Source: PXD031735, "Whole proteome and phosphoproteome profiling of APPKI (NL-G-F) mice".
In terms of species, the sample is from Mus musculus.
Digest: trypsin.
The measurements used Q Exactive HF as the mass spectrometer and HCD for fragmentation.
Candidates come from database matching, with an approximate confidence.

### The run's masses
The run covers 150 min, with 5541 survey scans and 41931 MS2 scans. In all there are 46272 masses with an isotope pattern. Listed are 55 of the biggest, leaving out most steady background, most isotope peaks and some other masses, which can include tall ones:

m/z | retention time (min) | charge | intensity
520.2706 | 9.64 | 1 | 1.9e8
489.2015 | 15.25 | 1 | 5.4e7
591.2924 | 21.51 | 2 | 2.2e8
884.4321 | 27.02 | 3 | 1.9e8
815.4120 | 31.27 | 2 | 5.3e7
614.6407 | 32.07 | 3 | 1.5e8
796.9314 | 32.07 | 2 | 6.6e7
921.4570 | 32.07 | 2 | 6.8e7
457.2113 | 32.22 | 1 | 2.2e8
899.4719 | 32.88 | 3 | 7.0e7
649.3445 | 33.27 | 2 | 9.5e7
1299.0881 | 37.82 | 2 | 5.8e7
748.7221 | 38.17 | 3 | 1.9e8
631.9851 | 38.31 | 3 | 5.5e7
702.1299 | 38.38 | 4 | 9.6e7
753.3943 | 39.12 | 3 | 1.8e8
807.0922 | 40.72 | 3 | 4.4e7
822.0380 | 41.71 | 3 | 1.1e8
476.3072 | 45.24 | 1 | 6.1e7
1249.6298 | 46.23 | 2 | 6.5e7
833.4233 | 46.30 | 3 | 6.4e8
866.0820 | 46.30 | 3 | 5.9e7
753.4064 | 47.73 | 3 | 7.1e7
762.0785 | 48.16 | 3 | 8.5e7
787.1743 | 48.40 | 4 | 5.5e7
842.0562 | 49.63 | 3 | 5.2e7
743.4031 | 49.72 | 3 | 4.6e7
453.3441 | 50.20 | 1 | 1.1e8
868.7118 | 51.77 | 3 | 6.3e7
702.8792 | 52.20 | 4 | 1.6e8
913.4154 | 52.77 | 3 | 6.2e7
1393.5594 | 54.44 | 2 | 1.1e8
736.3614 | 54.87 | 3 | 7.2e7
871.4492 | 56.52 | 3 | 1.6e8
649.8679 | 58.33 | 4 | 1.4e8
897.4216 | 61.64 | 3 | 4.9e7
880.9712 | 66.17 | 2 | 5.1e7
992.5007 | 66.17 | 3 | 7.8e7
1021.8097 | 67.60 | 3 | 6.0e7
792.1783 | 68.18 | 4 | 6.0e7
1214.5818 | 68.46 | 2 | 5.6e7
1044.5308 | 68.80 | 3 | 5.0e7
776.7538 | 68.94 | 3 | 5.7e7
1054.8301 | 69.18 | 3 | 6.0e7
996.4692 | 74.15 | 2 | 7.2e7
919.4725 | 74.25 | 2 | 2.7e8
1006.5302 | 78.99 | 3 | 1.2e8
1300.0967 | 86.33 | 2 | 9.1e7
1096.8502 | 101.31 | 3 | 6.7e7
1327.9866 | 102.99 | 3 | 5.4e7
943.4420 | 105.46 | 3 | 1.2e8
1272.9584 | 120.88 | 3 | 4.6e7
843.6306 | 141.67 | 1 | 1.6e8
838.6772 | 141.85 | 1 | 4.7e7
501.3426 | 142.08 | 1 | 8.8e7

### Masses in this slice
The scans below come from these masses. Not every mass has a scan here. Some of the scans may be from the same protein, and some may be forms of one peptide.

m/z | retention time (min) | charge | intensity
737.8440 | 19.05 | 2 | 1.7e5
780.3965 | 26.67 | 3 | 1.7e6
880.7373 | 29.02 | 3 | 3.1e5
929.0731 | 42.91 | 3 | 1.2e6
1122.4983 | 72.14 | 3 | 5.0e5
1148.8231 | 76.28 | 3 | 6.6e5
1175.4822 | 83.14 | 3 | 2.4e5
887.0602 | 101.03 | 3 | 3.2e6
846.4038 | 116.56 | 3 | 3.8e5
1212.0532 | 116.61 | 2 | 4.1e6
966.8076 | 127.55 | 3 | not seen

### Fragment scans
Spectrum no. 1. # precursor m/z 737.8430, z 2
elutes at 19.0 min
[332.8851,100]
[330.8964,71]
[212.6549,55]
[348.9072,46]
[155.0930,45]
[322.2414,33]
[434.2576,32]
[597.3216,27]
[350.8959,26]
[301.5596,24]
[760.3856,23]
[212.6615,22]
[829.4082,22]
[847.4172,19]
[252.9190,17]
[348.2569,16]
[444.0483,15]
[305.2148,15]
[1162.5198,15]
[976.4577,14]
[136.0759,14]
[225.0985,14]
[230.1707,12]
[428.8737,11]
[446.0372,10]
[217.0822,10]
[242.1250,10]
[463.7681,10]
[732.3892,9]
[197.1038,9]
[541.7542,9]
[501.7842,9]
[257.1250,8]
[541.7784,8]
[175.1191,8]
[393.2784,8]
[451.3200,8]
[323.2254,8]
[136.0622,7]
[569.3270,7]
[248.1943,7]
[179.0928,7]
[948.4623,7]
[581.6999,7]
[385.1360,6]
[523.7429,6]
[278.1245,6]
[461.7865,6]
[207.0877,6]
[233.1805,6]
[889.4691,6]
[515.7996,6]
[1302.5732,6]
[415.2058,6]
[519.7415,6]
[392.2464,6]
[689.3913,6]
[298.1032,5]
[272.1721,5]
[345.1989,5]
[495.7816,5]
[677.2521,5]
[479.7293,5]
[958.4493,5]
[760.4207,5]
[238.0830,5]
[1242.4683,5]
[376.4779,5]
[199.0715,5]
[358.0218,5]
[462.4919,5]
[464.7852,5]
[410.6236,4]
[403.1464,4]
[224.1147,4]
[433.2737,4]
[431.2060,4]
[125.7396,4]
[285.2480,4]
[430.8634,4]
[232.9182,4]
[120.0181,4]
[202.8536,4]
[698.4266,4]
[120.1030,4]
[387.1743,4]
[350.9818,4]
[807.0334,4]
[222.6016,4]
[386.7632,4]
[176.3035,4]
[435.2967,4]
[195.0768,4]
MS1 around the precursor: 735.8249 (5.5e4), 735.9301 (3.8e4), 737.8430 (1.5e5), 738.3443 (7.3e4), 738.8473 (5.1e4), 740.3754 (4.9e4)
Candidate: no confident match

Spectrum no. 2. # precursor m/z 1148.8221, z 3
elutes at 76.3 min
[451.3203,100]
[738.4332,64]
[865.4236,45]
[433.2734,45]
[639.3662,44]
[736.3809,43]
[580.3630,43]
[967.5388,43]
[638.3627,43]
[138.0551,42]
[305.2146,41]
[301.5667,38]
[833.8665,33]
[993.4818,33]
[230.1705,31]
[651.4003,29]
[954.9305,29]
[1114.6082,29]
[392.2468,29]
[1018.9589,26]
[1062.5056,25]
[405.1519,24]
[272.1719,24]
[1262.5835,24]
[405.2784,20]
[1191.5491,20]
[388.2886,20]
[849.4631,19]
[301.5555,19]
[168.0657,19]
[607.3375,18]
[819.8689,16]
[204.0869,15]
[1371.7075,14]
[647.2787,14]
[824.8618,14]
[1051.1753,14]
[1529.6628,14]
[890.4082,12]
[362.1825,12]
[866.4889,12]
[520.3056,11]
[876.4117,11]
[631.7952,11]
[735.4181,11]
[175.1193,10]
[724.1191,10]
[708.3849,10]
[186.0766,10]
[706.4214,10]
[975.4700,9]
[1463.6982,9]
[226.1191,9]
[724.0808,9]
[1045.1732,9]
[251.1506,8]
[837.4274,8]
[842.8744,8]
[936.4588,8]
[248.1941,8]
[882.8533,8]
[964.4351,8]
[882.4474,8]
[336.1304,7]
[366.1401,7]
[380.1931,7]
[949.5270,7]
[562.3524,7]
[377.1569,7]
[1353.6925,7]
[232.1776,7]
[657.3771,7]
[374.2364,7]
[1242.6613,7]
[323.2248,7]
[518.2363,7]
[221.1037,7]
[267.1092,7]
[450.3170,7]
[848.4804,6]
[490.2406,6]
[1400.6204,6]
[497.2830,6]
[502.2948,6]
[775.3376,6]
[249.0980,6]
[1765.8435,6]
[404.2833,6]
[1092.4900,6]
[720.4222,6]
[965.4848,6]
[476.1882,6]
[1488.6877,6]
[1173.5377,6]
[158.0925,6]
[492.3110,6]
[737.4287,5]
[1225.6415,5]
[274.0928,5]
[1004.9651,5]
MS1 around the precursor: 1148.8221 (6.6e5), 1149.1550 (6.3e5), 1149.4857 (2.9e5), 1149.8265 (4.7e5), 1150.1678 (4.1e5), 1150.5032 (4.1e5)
Candidate: [+304.2071]-SQSEEQS[+79.9663]EAS[+79.9663]S[+79.9663]EHLEQFTQSAEK[+304.2071] - 0.98
Protein: Soluble lamin-associated protein of 75 kDa (Fam169a, Q5XG69)
Assignments:
451.3203  y(1)
580.3630  y(2)
651.4003  y(3)
738.4332  y(4)
866.4889  y(5)
967.5388  y(6)
1114.6082  y(7)
1242.6613  y(8)
1371.7075  y(9)
392.2468  b(1)
520.3056  b(2)
607.3375  b(3)
736.3809  b(4)
865.4236  b(5)
993.4818  b(6)
562.3524  y(2)-H2O
720.4222  y(4)-H2O
848.4804  y(5)-H2O
849.4631  y(5)-NH3
949.5270  y(6)-H2O
1225.6415  y(8)-NH3
1353.6925  y(9)-H2O
502.2948  b(2)-H2O
975.4700  b(6)-H2O
1062.5056  b(7)-H3PO4
1191.5491  b(8)-H3PO4
1262.5835  b(9)-H3PO4
492.3110  a(2)
708.3849  a(4)
837.4274  a(5)
965.4848  a(6)
249.0980  int EH-H2O
251.1506  int HL
267.1092  int EH
362.1825  int EHL-H2O
380.1931  int EHL
305.2146  tag ion

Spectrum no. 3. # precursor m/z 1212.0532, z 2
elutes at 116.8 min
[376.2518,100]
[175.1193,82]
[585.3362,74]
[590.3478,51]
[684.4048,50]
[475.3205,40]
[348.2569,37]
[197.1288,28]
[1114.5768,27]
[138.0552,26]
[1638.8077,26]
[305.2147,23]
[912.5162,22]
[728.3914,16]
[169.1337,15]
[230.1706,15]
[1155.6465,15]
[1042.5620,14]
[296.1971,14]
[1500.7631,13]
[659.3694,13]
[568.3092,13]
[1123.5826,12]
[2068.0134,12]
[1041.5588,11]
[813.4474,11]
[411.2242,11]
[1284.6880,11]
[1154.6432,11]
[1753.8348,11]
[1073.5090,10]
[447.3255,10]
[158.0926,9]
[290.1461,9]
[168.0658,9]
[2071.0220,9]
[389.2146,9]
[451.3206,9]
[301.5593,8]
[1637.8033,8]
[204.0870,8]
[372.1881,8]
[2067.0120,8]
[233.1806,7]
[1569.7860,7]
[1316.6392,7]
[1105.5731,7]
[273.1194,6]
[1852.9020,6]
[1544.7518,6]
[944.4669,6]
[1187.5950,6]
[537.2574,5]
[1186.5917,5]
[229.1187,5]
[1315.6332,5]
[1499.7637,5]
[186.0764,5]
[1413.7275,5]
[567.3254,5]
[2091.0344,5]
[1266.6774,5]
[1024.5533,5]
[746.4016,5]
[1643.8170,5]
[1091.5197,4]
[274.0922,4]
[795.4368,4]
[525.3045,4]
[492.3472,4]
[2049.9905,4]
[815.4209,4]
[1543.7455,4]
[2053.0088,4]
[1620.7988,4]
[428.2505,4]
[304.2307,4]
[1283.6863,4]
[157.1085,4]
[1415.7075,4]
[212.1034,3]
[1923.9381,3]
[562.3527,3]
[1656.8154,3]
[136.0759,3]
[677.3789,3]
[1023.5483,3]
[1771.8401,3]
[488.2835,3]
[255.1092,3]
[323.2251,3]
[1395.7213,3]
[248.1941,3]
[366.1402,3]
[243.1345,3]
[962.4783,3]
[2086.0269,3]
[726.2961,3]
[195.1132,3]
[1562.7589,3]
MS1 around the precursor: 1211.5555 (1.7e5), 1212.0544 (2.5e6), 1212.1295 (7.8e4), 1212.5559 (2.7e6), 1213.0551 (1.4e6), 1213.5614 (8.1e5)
Candidate: [+304.2071]-AVDSS[+79.9663]S[+79.9663]EEIEVEVPVVDR - 0.85; [+304.2071]-AVDS[+79.9663]S[+79.9663]SEEIEVEVPVVDR - 0.10; [+304.2071]-AVDS[+79.9663]SS[+79.9663]EEIEVEVPVVDR - 0.05
The doubt is over which residue is modified.
Protein: Soluble lamin-associated protein of 75 kDa (Fam169a, Q5XG69)
Assignments (first sequence):
175.1193  y(1)
290.1461  y(2)
389.2146  y(3)
488.2835  y(4)
585.3362  y(5)
684.4048  y(6)
813.4474  y(7)
912.5162  y(8)
1041.5588  y(9)
1154.6432  y(10)
1283.6863  y(11)
376.2518  b(1)
475.3205  b(2)
590.3478  b(3)
677.3789  b(4)
157.1085  y(1)-H2O
158.0926  y(1)-NH3
273.1194  y(2)-NH3
372.1881  y(3)-NH3
567.3254  y(5)-H2O
568.3092  y(5)-NH3
795.4368  y(7)-H2O
1023.5483  y(9)-H2O
659.3694  b(4)-H2O
746.4016  b(5)-H3PO4
348.2569  a(1)
447.3255  a(2)
562.3527  a(3)
169.1337  int VP-CO
197.1288  int VP
229.1187  int EV
243.1345  int EI
296.1971  int VPV
411.2242  int PVVD
305.2147  tag ion
1042.5620  y(9) iso1
1155.6465  y(10) iso1

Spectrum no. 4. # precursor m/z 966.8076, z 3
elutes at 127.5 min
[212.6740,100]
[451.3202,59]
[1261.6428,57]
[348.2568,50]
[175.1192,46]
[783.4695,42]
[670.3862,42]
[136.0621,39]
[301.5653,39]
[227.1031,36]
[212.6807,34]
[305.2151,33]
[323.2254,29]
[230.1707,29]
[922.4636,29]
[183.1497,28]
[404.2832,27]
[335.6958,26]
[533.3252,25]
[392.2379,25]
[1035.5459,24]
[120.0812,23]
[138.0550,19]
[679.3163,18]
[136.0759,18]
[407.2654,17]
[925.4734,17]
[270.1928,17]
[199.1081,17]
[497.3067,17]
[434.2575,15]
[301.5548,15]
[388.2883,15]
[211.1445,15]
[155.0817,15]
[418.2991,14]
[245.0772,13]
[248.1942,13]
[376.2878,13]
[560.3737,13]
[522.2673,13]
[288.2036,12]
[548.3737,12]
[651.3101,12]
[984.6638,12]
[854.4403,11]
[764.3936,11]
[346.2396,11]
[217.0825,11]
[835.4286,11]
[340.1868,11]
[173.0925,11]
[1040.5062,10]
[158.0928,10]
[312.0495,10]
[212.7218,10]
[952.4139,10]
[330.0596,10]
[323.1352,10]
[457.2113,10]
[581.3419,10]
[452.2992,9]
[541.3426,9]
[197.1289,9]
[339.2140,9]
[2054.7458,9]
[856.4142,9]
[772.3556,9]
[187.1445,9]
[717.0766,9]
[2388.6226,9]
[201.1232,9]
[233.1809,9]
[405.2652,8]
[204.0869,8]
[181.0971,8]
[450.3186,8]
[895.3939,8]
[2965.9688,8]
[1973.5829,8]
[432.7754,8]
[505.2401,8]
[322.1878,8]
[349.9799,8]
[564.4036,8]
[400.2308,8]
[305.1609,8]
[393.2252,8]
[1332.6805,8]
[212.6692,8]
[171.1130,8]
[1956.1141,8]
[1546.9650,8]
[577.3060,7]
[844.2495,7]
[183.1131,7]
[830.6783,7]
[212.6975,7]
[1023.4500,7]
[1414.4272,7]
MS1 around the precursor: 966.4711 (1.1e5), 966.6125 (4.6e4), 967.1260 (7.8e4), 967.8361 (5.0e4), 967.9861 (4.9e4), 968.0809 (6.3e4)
Candidate: not identified

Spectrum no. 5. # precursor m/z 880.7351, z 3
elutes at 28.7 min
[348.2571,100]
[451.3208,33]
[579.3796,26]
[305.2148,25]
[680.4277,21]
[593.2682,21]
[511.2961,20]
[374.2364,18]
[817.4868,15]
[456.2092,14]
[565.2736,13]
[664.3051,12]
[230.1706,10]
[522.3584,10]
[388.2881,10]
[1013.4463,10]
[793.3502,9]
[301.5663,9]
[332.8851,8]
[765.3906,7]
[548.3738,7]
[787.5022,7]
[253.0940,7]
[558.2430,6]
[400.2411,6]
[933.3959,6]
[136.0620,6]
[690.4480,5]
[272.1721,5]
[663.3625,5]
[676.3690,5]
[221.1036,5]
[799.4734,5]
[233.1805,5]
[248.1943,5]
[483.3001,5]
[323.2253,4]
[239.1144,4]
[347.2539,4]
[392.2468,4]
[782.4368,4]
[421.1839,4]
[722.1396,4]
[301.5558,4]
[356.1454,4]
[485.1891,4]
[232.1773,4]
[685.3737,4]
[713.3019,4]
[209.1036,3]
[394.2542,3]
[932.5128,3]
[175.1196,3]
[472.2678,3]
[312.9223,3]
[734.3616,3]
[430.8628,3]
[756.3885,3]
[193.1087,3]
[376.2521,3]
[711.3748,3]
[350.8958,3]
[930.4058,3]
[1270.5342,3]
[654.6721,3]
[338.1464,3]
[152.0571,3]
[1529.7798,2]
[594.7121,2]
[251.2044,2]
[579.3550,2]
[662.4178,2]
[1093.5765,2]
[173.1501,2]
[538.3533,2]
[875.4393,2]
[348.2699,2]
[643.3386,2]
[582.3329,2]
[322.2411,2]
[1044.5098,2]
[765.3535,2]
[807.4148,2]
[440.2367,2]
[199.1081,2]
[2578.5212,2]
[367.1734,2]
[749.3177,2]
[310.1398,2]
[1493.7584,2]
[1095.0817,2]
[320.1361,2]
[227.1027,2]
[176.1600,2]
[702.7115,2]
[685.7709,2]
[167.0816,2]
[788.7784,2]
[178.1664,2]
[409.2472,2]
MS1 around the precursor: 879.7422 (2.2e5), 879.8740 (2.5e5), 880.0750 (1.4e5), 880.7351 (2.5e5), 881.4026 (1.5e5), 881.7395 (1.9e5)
Candidate: unidentified

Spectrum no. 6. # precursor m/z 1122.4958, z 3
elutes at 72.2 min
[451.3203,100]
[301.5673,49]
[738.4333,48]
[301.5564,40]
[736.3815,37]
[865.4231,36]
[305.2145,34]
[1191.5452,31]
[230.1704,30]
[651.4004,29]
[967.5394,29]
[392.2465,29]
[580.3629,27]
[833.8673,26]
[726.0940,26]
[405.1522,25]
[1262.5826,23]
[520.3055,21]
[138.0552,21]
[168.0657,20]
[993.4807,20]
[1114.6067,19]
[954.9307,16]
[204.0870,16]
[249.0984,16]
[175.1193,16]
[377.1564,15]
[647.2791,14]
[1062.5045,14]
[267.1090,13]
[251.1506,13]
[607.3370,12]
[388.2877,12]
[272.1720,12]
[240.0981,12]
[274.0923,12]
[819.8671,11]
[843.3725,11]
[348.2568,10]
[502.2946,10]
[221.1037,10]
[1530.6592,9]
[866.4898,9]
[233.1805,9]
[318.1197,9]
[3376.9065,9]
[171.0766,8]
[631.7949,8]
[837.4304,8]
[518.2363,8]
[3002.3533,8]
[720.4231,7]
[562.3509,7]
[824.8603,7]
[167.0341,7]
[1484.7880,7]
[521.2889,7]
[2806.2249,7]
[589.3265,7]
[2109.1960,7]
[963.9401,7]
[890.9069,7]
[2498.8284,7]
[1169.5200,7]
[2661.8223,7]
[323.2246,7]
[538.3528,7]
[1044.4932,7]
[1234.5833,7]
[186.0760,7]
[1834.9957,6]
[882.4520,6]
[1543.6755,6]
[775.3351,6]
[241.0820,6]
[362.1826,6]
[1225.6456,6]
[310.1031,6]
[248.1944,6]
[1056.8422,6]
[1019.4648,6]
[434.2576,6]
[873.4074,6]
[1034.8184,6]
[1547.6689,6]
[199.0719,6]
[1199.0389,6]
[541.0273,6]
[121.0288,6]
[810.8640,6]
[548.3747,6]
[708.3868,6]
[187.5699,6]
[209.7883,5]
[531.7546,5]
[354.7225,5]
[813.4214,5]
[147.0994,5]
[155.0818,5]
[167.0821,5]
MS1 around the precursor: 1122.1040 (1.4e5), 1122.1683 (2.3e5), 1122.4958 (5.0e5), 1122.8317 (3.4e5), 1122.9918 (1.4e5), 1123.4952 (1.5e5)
Candidate: [+304.2071]-SQSEEQS[+79.9663]EASS[+79.9663]EHLEQFTQSAEK[+304.2071] picked at isotope +1 - 0.60; [+304.2071]-SQSEEQS[+79.9663]EAS[+79.9663]SEHLEQFTQSAEK[+304.2071] picked at isotope +1 - 0.35
The doubt is over which residue is modified.
Protein: Soluble lamin-associated protein of 75 kDa (Fam169a, Q5XG69)
Assignments (first sequence):
451.3203  y(1)
580.3629  y(2)
651.4004  y(3)
738.4333  y(4)
866.4898  y(5)
967.5394  y(6)
1114.6067  y(7)
1484.7880  y(10)
392.2465  b(1)
520.3055  b(2)
607.3370  b(3)
736.3815  b(4)
865.4231  b(5)
993.4807  b(6)
562.3509  y(2)-H2O
720.4231  y(4)-H2O
1225.6456  y(8)-NH3
502.2946  b(2)-H2O
589.3265  b(3)-H2O
1062.5045  b(7)-H3PO4
1191.5452  b(8)-H3PO4
1262.5826  b(9)-H3PO4
708.3868  a(4)
837.4304  a(5)
305.2145  tag ion

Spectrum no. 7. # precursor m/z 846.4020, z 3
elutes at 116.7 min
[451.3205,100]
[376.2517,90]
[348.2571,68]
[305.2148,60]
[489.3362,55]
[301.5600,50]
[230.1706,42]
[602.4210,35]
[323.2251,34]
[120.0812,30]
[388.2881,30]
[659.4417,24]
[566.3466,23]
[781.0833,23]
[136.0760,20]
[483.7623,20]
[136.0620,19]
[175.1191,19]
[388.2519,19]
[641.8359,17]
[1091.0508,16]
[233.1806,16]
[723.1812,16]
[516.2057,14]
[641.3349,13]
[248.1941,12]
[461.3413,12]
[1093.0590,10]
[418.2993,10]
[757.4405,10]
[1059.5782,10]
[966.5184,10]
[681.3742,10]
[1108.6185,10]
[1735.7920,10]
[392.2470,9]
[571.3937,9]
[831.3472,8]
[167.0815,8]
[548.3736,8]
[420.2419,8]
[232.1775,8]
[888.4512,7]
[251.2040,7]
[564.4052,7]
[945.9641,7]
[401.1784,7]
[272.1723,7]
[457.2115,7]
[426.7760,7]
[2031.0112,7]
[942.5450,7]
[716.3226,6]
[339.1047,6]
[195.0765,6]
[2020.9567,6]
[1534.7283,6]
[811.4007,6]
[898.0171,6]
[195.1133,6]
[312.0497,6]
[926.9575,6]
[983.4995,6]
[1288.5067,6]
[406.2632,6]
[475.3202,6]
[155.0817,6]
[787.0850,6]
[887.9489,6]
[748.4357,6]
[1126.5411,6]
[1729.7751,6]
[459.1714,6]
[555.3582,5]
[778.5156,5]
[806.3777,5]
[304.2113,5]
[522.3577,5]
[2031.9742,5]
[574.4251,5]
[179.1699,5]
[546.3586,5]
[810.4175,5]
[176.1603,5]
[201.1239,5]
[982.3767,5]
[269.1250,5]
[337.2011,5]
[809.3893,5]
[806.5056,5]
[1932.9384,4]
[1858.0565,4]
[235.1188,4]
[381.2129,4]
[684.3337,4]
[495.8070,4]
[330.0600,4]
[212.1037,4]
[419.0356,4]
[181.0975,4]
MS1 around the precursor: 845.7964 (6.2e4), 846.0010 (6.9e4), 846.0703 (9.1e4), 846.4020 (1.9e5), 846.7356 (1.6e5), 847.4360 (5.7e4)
Candidate: [+304.2071]-ALLGFS[+79.9663]S[+79.9663]DVTDREDDK[+304.2071] picked at isotope +1 - 0.95
Protein: Striatin (Strn, O55106)
Assignments:
451.3205  y(1)
566.3466  y(2)
681.3742  y(3)
810.4175  y(4)
966.5184  y(5)
483.7623  y(5)++
641.3349  y(8)++
376.2517  b(1)
489.3362  b(2)
602.4210  b(3)
659.4417  b(4)
806.5056  b(5)
348.2571  a(1)
461.3413  a(2)
574.4251  a(3)
778.5156  a(5)
401.1784  int DRE
516.2057  int DRED
120.0812  imm F
305.2148  tag ion
641.8359  y(8)++ iso1

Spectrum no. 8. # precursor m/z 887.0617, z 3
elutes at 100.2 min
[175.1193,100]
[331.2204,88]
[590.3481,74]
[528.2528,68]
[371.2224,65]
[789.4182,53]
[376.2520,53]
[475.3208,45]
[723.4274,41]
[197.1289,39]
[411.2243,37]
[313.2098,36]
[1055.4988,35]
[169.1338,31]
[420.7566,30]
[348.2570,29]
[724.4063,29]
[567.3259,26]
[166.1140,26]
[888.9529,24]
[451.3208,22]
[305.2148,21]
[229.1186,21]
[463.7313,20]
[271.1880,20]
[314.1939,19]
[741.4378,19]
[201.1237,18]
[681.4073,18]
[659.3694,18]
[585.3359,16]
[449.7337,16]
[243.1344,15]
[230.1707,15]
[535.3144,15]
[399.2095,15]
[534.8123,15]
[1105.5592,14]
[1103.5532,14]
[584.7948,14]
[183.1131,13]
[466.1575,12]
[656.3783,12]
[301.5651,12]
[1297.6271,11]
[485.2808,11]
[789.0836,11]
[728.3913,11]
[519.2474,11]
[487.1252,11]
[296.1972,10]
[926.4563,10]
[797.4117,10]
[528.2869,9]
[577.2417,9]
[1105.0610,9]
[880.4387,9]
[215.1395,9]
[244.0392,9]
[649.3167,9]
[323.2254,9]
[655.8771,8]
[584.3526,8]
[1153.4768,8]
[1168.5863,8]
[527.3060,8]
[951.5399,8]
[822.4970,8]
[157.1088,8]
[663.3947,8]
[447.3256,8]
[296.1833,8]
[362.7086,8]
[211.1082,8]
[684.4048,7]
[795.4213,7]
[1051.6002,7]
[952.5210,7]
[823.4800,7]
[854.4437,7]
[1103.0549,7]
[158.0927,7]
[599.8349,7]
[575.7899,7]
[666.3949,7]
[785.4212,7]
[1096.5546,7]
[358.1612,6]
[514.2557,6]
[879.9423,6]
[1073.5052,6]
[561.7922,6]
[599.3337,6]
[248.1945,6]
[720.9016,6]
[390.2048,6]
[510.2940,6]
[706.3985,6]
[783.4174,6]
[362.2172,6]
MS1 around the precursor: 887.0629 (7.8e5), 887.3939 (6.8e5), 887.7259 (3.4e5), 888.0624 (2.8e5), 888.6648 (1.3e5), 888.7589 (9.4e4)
Compared with scan 3, this peptide measures about 236.07 Da heavier. Recurring here: scan 3's b(1), b(2), b(3) and y(1).
Candidate: [+304.2071]-AVDS[+79.9663]S[+79.9663]S[+79.9663]EEIEVEVPVVDRR - 0.98
Protein: Soluble lamin-associated protein of 75 kDa (Fam169a, Q5XG69)
Assignments:
175.1193  y(1)
331.2204  y(2)
166.1140  y(2)++
741.4378  y(6)
371.2224  y(6)++
420.7566  y(7)++
485.2808  y(8)++
534.8123  y(9)++
599.3337  y(10)++
655.8771  y(11)++
376.2520  b(1)
475.3208  b(2)
590.3481  b(3)
157.1088  y(1)-H2O
158.0927  y(1)-NH3
313.2098  y(2)-H2O
314.1939  y(2)-NH3
527.3060  y(4)-H2O
528.2869  y(4)-NH3
723.4274  y(6)-H2O
724.4063  y(6)-NH3
362.2172  y(6)-H2O++
362.7086  y(6)-NH3++
822.4970  y(7)-H2O
823.4800  y(7)-NH3
951.5399  y(8)-H2O
952.5210  y(8)-NH3
1051.6002  y(9)-NH3
659.3694  b(4)-H3PO4
348.2570  a(1)
447.3256  a(2)
169.1338  int VP-CO
197.1289  int VP
201.1237  int EV-CO
211.1082  int EV-H2O
215.1395  int EI-CO
229.1186  int EV
243.1344  int EI
296.1972  int VPV
358.1612  int EVE
411.2243  int PVVD
567.3259  int PVVDR
305.2148  tag ion
535.3144  y(9)++ iso1
599.8349  y(10)++ iso1
656.3783  y(11)++ iso1

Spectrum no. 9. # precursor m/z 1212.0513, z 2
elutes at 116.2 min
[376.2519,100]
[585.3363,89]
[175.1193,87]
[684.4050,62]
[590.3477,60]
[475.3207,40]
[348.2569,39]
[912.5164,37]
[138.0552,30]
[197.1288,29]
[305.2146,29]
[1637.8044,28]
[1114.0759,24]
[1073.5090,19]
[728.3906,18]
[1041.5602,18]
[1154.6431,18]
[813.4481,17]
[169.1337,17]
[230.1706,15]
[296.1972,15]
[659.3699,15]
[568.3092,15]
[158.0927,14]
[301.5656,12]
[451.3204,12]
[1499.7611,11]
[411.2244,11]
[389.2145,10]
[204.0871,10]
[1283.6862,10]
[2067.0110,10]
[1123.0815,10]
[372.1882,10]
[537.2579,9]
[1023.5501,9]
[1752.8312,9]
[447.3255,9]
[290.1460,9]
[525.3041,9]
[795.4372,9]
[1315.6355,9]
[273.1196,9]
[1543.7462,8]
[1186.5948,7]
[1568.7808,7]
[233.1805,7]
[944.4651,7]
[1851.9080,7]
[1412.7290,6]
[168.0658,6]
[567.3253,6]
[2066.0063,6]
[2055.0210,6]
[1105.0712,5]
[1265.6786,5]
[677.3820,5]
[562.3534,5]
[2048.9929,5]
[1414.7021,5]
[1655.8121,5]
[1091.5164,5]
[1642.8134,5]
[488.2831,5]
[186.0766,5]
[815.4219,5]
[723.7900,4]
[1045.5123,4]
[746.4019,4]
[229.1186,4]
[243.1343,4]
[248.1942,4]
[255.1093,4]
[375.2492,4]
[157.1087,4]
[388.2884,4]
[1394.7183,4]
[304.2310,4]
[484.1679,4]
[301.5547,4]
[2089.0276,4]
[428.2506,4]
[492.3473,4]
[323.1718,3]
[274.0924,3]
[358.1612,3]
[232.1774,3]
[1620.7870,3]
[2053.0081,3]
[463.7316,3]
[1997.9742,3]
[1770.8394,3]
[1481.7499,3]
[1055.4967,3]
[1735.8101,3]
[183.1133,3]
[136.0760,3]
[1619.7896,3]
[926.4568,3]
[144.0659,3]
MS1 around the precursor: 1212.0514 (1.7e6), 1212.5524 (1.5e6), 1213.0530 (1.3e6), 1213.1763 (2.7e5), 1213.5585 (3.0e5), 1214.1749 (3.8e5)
Candidate: [+304.2071]-AVDS[+79.9663]SS[+79.9663]EEIEVEVPVVDR - 0.45; [+304.2071]-AVDSS[+79.9663]S[+79.9663]EEIEVEVPVVDR - 0.40; [+304.2071]-AVDS[+79.9663]S[+79.9663]SEEIEVEVPVVDR - 0.15
The doubt is over which residue is modified.
Protein: Soluble lamin-associated protein of 75 kDa (Fam169a, Q5XG69)
Assignments (first sequence):
175.1193  y(1)
290.1460  y(2)
389.2145  y(3)
488.2831  y(4)
585.3363  y(5)
684.4050  y(6)
813.4481  y(7)
912.5164  y(8)
1041.5602  y(9)
1154.6431  y(10)
1283.6862  y(11)
1412.7290  y(12)
376.2519  b(1)
475.3207  b(2)
590.3477  b(3)
157.1087  y(1)-H2O
158.0927  y(1)-NH3
273.1196  y(2)-NH3
372.1882  y(3)-NH3
567.3253  y(5)-H2O
568.3092  y(5)-NH3
795.4372  y(7)-H2O
1023.5501  y(9)-H2O
1265.6786  y(11)-H2O
1394.7183  y(12)-H2O
1481.7499  y(13)-H3PO4
1568.7808  y(14)-H3PO4
659.3699  b(4)-H3PO4
746.4019  b(5)-H3PO4
348.2569  a(1)
447.3255  a(2)
562.3534  a(3)
169.1337  int VP-CO
197.1288  int VP
229.1186  int EV
243.1343  int EI
296.1972  int VPV
358.1612  int EVE
411.2244  int PVVD
305.2146  tag ion

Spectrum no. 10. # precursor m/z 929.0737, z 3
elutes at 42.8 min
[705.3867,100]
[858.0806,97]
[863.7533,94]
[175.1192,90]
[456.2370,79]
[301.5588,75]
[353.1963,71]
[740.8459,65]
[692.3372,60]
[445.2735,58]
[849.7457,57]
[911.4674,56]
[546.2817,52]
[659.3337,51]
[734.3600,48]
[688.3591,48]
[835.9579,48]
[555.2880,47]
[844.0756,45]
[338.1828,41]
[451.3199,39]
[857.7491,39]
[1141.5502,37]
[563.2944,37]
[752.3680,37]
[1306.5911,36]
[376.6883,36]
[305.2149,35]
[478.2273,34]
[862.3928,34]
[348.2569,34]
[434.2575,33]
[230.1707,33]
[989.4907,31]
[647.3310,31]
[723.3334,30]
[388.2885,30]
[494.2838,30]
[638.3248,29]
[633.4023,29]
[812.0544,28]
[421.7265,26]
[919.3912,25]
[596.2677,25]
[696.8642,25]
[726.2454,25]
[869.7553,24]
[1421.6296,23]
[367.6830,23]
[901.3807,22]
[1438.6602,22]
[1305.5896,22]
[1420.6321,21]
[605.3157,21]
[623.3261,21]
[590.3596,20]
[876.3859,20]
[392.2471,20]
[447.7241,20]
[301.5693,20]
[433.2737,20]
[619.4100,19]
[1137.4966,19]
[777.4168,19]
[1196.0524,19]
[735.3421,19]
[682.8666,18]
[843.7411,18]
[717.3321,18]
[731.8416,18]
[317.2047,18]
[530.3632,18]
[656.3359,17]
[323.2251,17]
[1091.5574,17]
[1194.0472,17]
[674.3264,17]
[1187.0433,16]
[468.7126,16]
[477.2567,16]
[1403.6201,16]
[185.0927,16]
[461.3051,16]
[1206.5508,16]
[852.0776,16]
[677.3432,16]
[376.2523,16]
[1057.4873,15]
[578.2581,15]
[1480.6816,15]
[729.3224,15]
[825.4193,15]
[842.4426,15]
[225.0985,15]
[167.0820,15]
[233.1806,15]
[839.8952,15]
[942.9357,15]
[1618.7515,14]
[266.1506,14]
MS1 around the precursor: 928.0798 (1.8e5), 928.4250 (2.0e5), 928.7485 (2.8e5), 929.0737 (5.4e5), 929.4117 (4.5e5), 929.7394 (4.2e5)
Candidate: [+304.2071]-ERDHS[+79.9663]PTPSVFNS[+79.9663]DEERYR - 0.80; [+304.2071]-ERDHS[+79.9663]PTPS[+79.9663]VFNSDEERYR - 0.10; [+304.2071]-ERDHSPT[+79.9663]PSVFNS[+79.9663]DEERYR - 0.05
The doubt is over which residue is modified.
Protein: Pre-mRNA 3'-end-processing factor FIP1 (Fip1l1, Q9D824)
Assignments (first sequence):
175.1192  y(1)
338.1828  y(2)
494.2838  y(3)
623.3261  y(4)
752.3680  y(5)
376.6883  y(5)++
434.2575  b(1)
590.3596  b(2)
705.3867  b(3)
353.1963  b(3)++
842.4426  b(4)
421.7265  b(4)++
477.2567  y(3)-NH3
605.3157  y(4)-H2O
734.3600  y(5)-H2O
735.3421  y(5)-NH3
367.6830  y(5)-H2O++
468.7126  y(7)-H3PO4++
1480.6816  y(12)-H3PO4
740.8459  y(12)-H3PO4++
839.8952  y(14)-H3PO4++
688.3591  b(3)-NH3
825.4193  b(4)-NH3
911.4674  b(5)-H3PO4
456.2370  b(5)-H3PO4++
555.2880  b(7)-H3PO4++
647.3310  b(9)-H3PO4++
696.8642  b(10)-H3PO4++
578.2581  int EERY
305.2149  tag ion

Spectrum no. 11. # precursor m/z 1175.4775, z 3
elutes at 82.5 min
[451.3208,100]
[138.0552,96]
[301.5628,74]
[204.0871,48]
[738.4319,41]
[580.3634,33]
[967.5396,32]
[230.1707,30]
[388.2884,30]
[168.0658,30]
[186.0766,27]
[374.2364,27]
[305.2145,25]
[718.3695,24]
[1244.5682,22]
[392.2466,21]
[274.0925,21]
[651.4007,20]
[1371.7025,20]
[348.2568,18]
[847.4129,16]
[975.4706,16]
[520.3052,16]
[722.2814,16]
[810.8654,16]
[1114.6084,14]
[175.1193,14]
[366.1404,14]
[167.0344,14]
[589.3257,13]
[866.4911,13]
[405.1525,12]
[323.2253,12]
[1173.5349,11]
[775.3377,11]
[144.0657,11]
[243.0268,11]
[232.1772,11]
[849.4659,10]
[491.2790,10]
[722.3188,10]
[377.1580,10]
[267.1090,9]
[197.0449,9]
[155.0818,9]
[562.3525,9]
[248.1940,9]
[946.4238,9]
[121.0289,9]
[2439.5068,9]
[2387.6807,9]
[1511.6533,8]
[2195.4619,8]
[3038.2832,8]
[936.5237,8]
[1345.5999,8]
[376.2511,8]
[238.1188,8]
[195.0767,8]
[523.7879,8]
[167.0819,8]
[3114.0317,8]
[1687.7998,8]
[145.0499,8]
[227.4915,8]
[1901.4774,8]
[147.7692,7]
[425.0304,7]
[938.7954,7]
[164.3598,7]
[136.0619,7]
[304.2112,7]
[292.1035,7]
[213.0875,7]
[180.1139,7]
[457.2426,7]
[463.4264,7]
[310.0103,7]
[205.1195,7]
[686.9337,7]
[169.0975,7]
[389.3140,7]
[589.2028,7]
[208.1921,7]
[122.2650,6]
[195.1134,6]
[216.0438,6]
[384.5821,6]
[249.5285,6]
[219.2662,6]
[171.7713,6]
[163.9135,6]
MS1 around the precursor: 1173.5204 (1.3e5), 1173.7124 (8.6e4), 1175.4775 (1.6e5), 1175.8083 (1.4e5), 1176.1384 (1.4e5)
Compared with scan 2, this peptide measures about 79.97 Da heavier. Recurring here: scan 2's y(1), y(2), y(3), y(4), y(5), y(6), y(7) and y(9).
Candidate: [+304.2071]-SQS[+79.9663]EEQS[+79.9663]EAS[+79.9663]S[+79.9663]EHLEQFTQSAEK[+304.2071] - 0.95
Protein: Soluble lamin-associated protein of 75 kDa (Fam169a, Q5XG69)
Assignments:
451.3208  y(1)
580.3634  y(2)
651.4007  y(3)
738.4319  y(4)
866.4911  y(5)
967.5396  y(6)
1114.6084  y(7)
1371.7025  y(9)
392.2466  b(1)
520.3052  b(2)
562.3525  y(2)-H2O
849.4659  y(5)-NH3
589.3257  b(3)-H3PO4
718.3695  b(4)-H3PO4
847.4129  b(5)-H3PO4
975.4706  b(6)-H3PO4
305.2145  tag ion

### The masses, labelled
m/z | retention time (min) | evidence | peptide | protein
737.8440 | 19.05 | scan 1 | unassigned | -
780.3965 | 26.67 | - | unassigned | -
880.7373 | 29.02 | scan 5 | unassigned | -
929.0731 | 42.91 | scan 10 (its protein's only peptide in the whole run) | [+304.2071]-ERDHS[+79.9663]PTPSVFNS[+79.9663]DEERYR (site uncertain) | Fip1l1 (rests on one peptide)
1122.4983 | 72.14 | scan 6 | [+304.2071]-SQSEEQS[+79.9663]EASS[+79.9663]EHLEQFTQSAEK[+304.2071] picked at isotope +1 (site uncertain) | Fam169a
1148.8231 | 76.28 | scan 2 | [+304.2071]-SQSEEQS[+79.9663]EAS[+79.9663]S[+79.9663]EHLEQFTQSAEK[+304.2071] | Fam169a
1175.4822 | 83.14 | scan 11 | [+304.2071]-SQS[+79.9663]EEQS[+79.9663]EAS[+79.9663]S[+79.9663]EHLEQFTQSAEK[+304.2071] | Fam169a
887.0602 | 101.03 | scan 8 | [+304.2071]-AVDS[+79.9663]S[+79.9663]S[+79.9663]EEIEVEVPVVDRR | Fam169a
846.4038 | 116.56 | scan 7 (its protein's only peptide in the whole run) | [+304.2071]-ALLGFS[+79.9663]S[+79.9663]DVTDREDDK[+304.2071] picked at isotope +1 | Strn (rests on one peptide)
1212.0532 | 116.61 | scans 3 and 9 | [+304.2071]-AVDSS[+79.9663]S[+79.9663]EEIEVEVPVVDR (site uncertain) | Fam169a
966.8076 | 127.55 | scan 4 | unassigned | -

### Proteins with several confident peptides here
- Scans 2, 3, 6, 8, 9 and 11: 3 peptides of Soluble lamin-associated protein of 75 kDa (Fam169a, Q5XG69). These scans cover residues 604-645 of its 665 residues.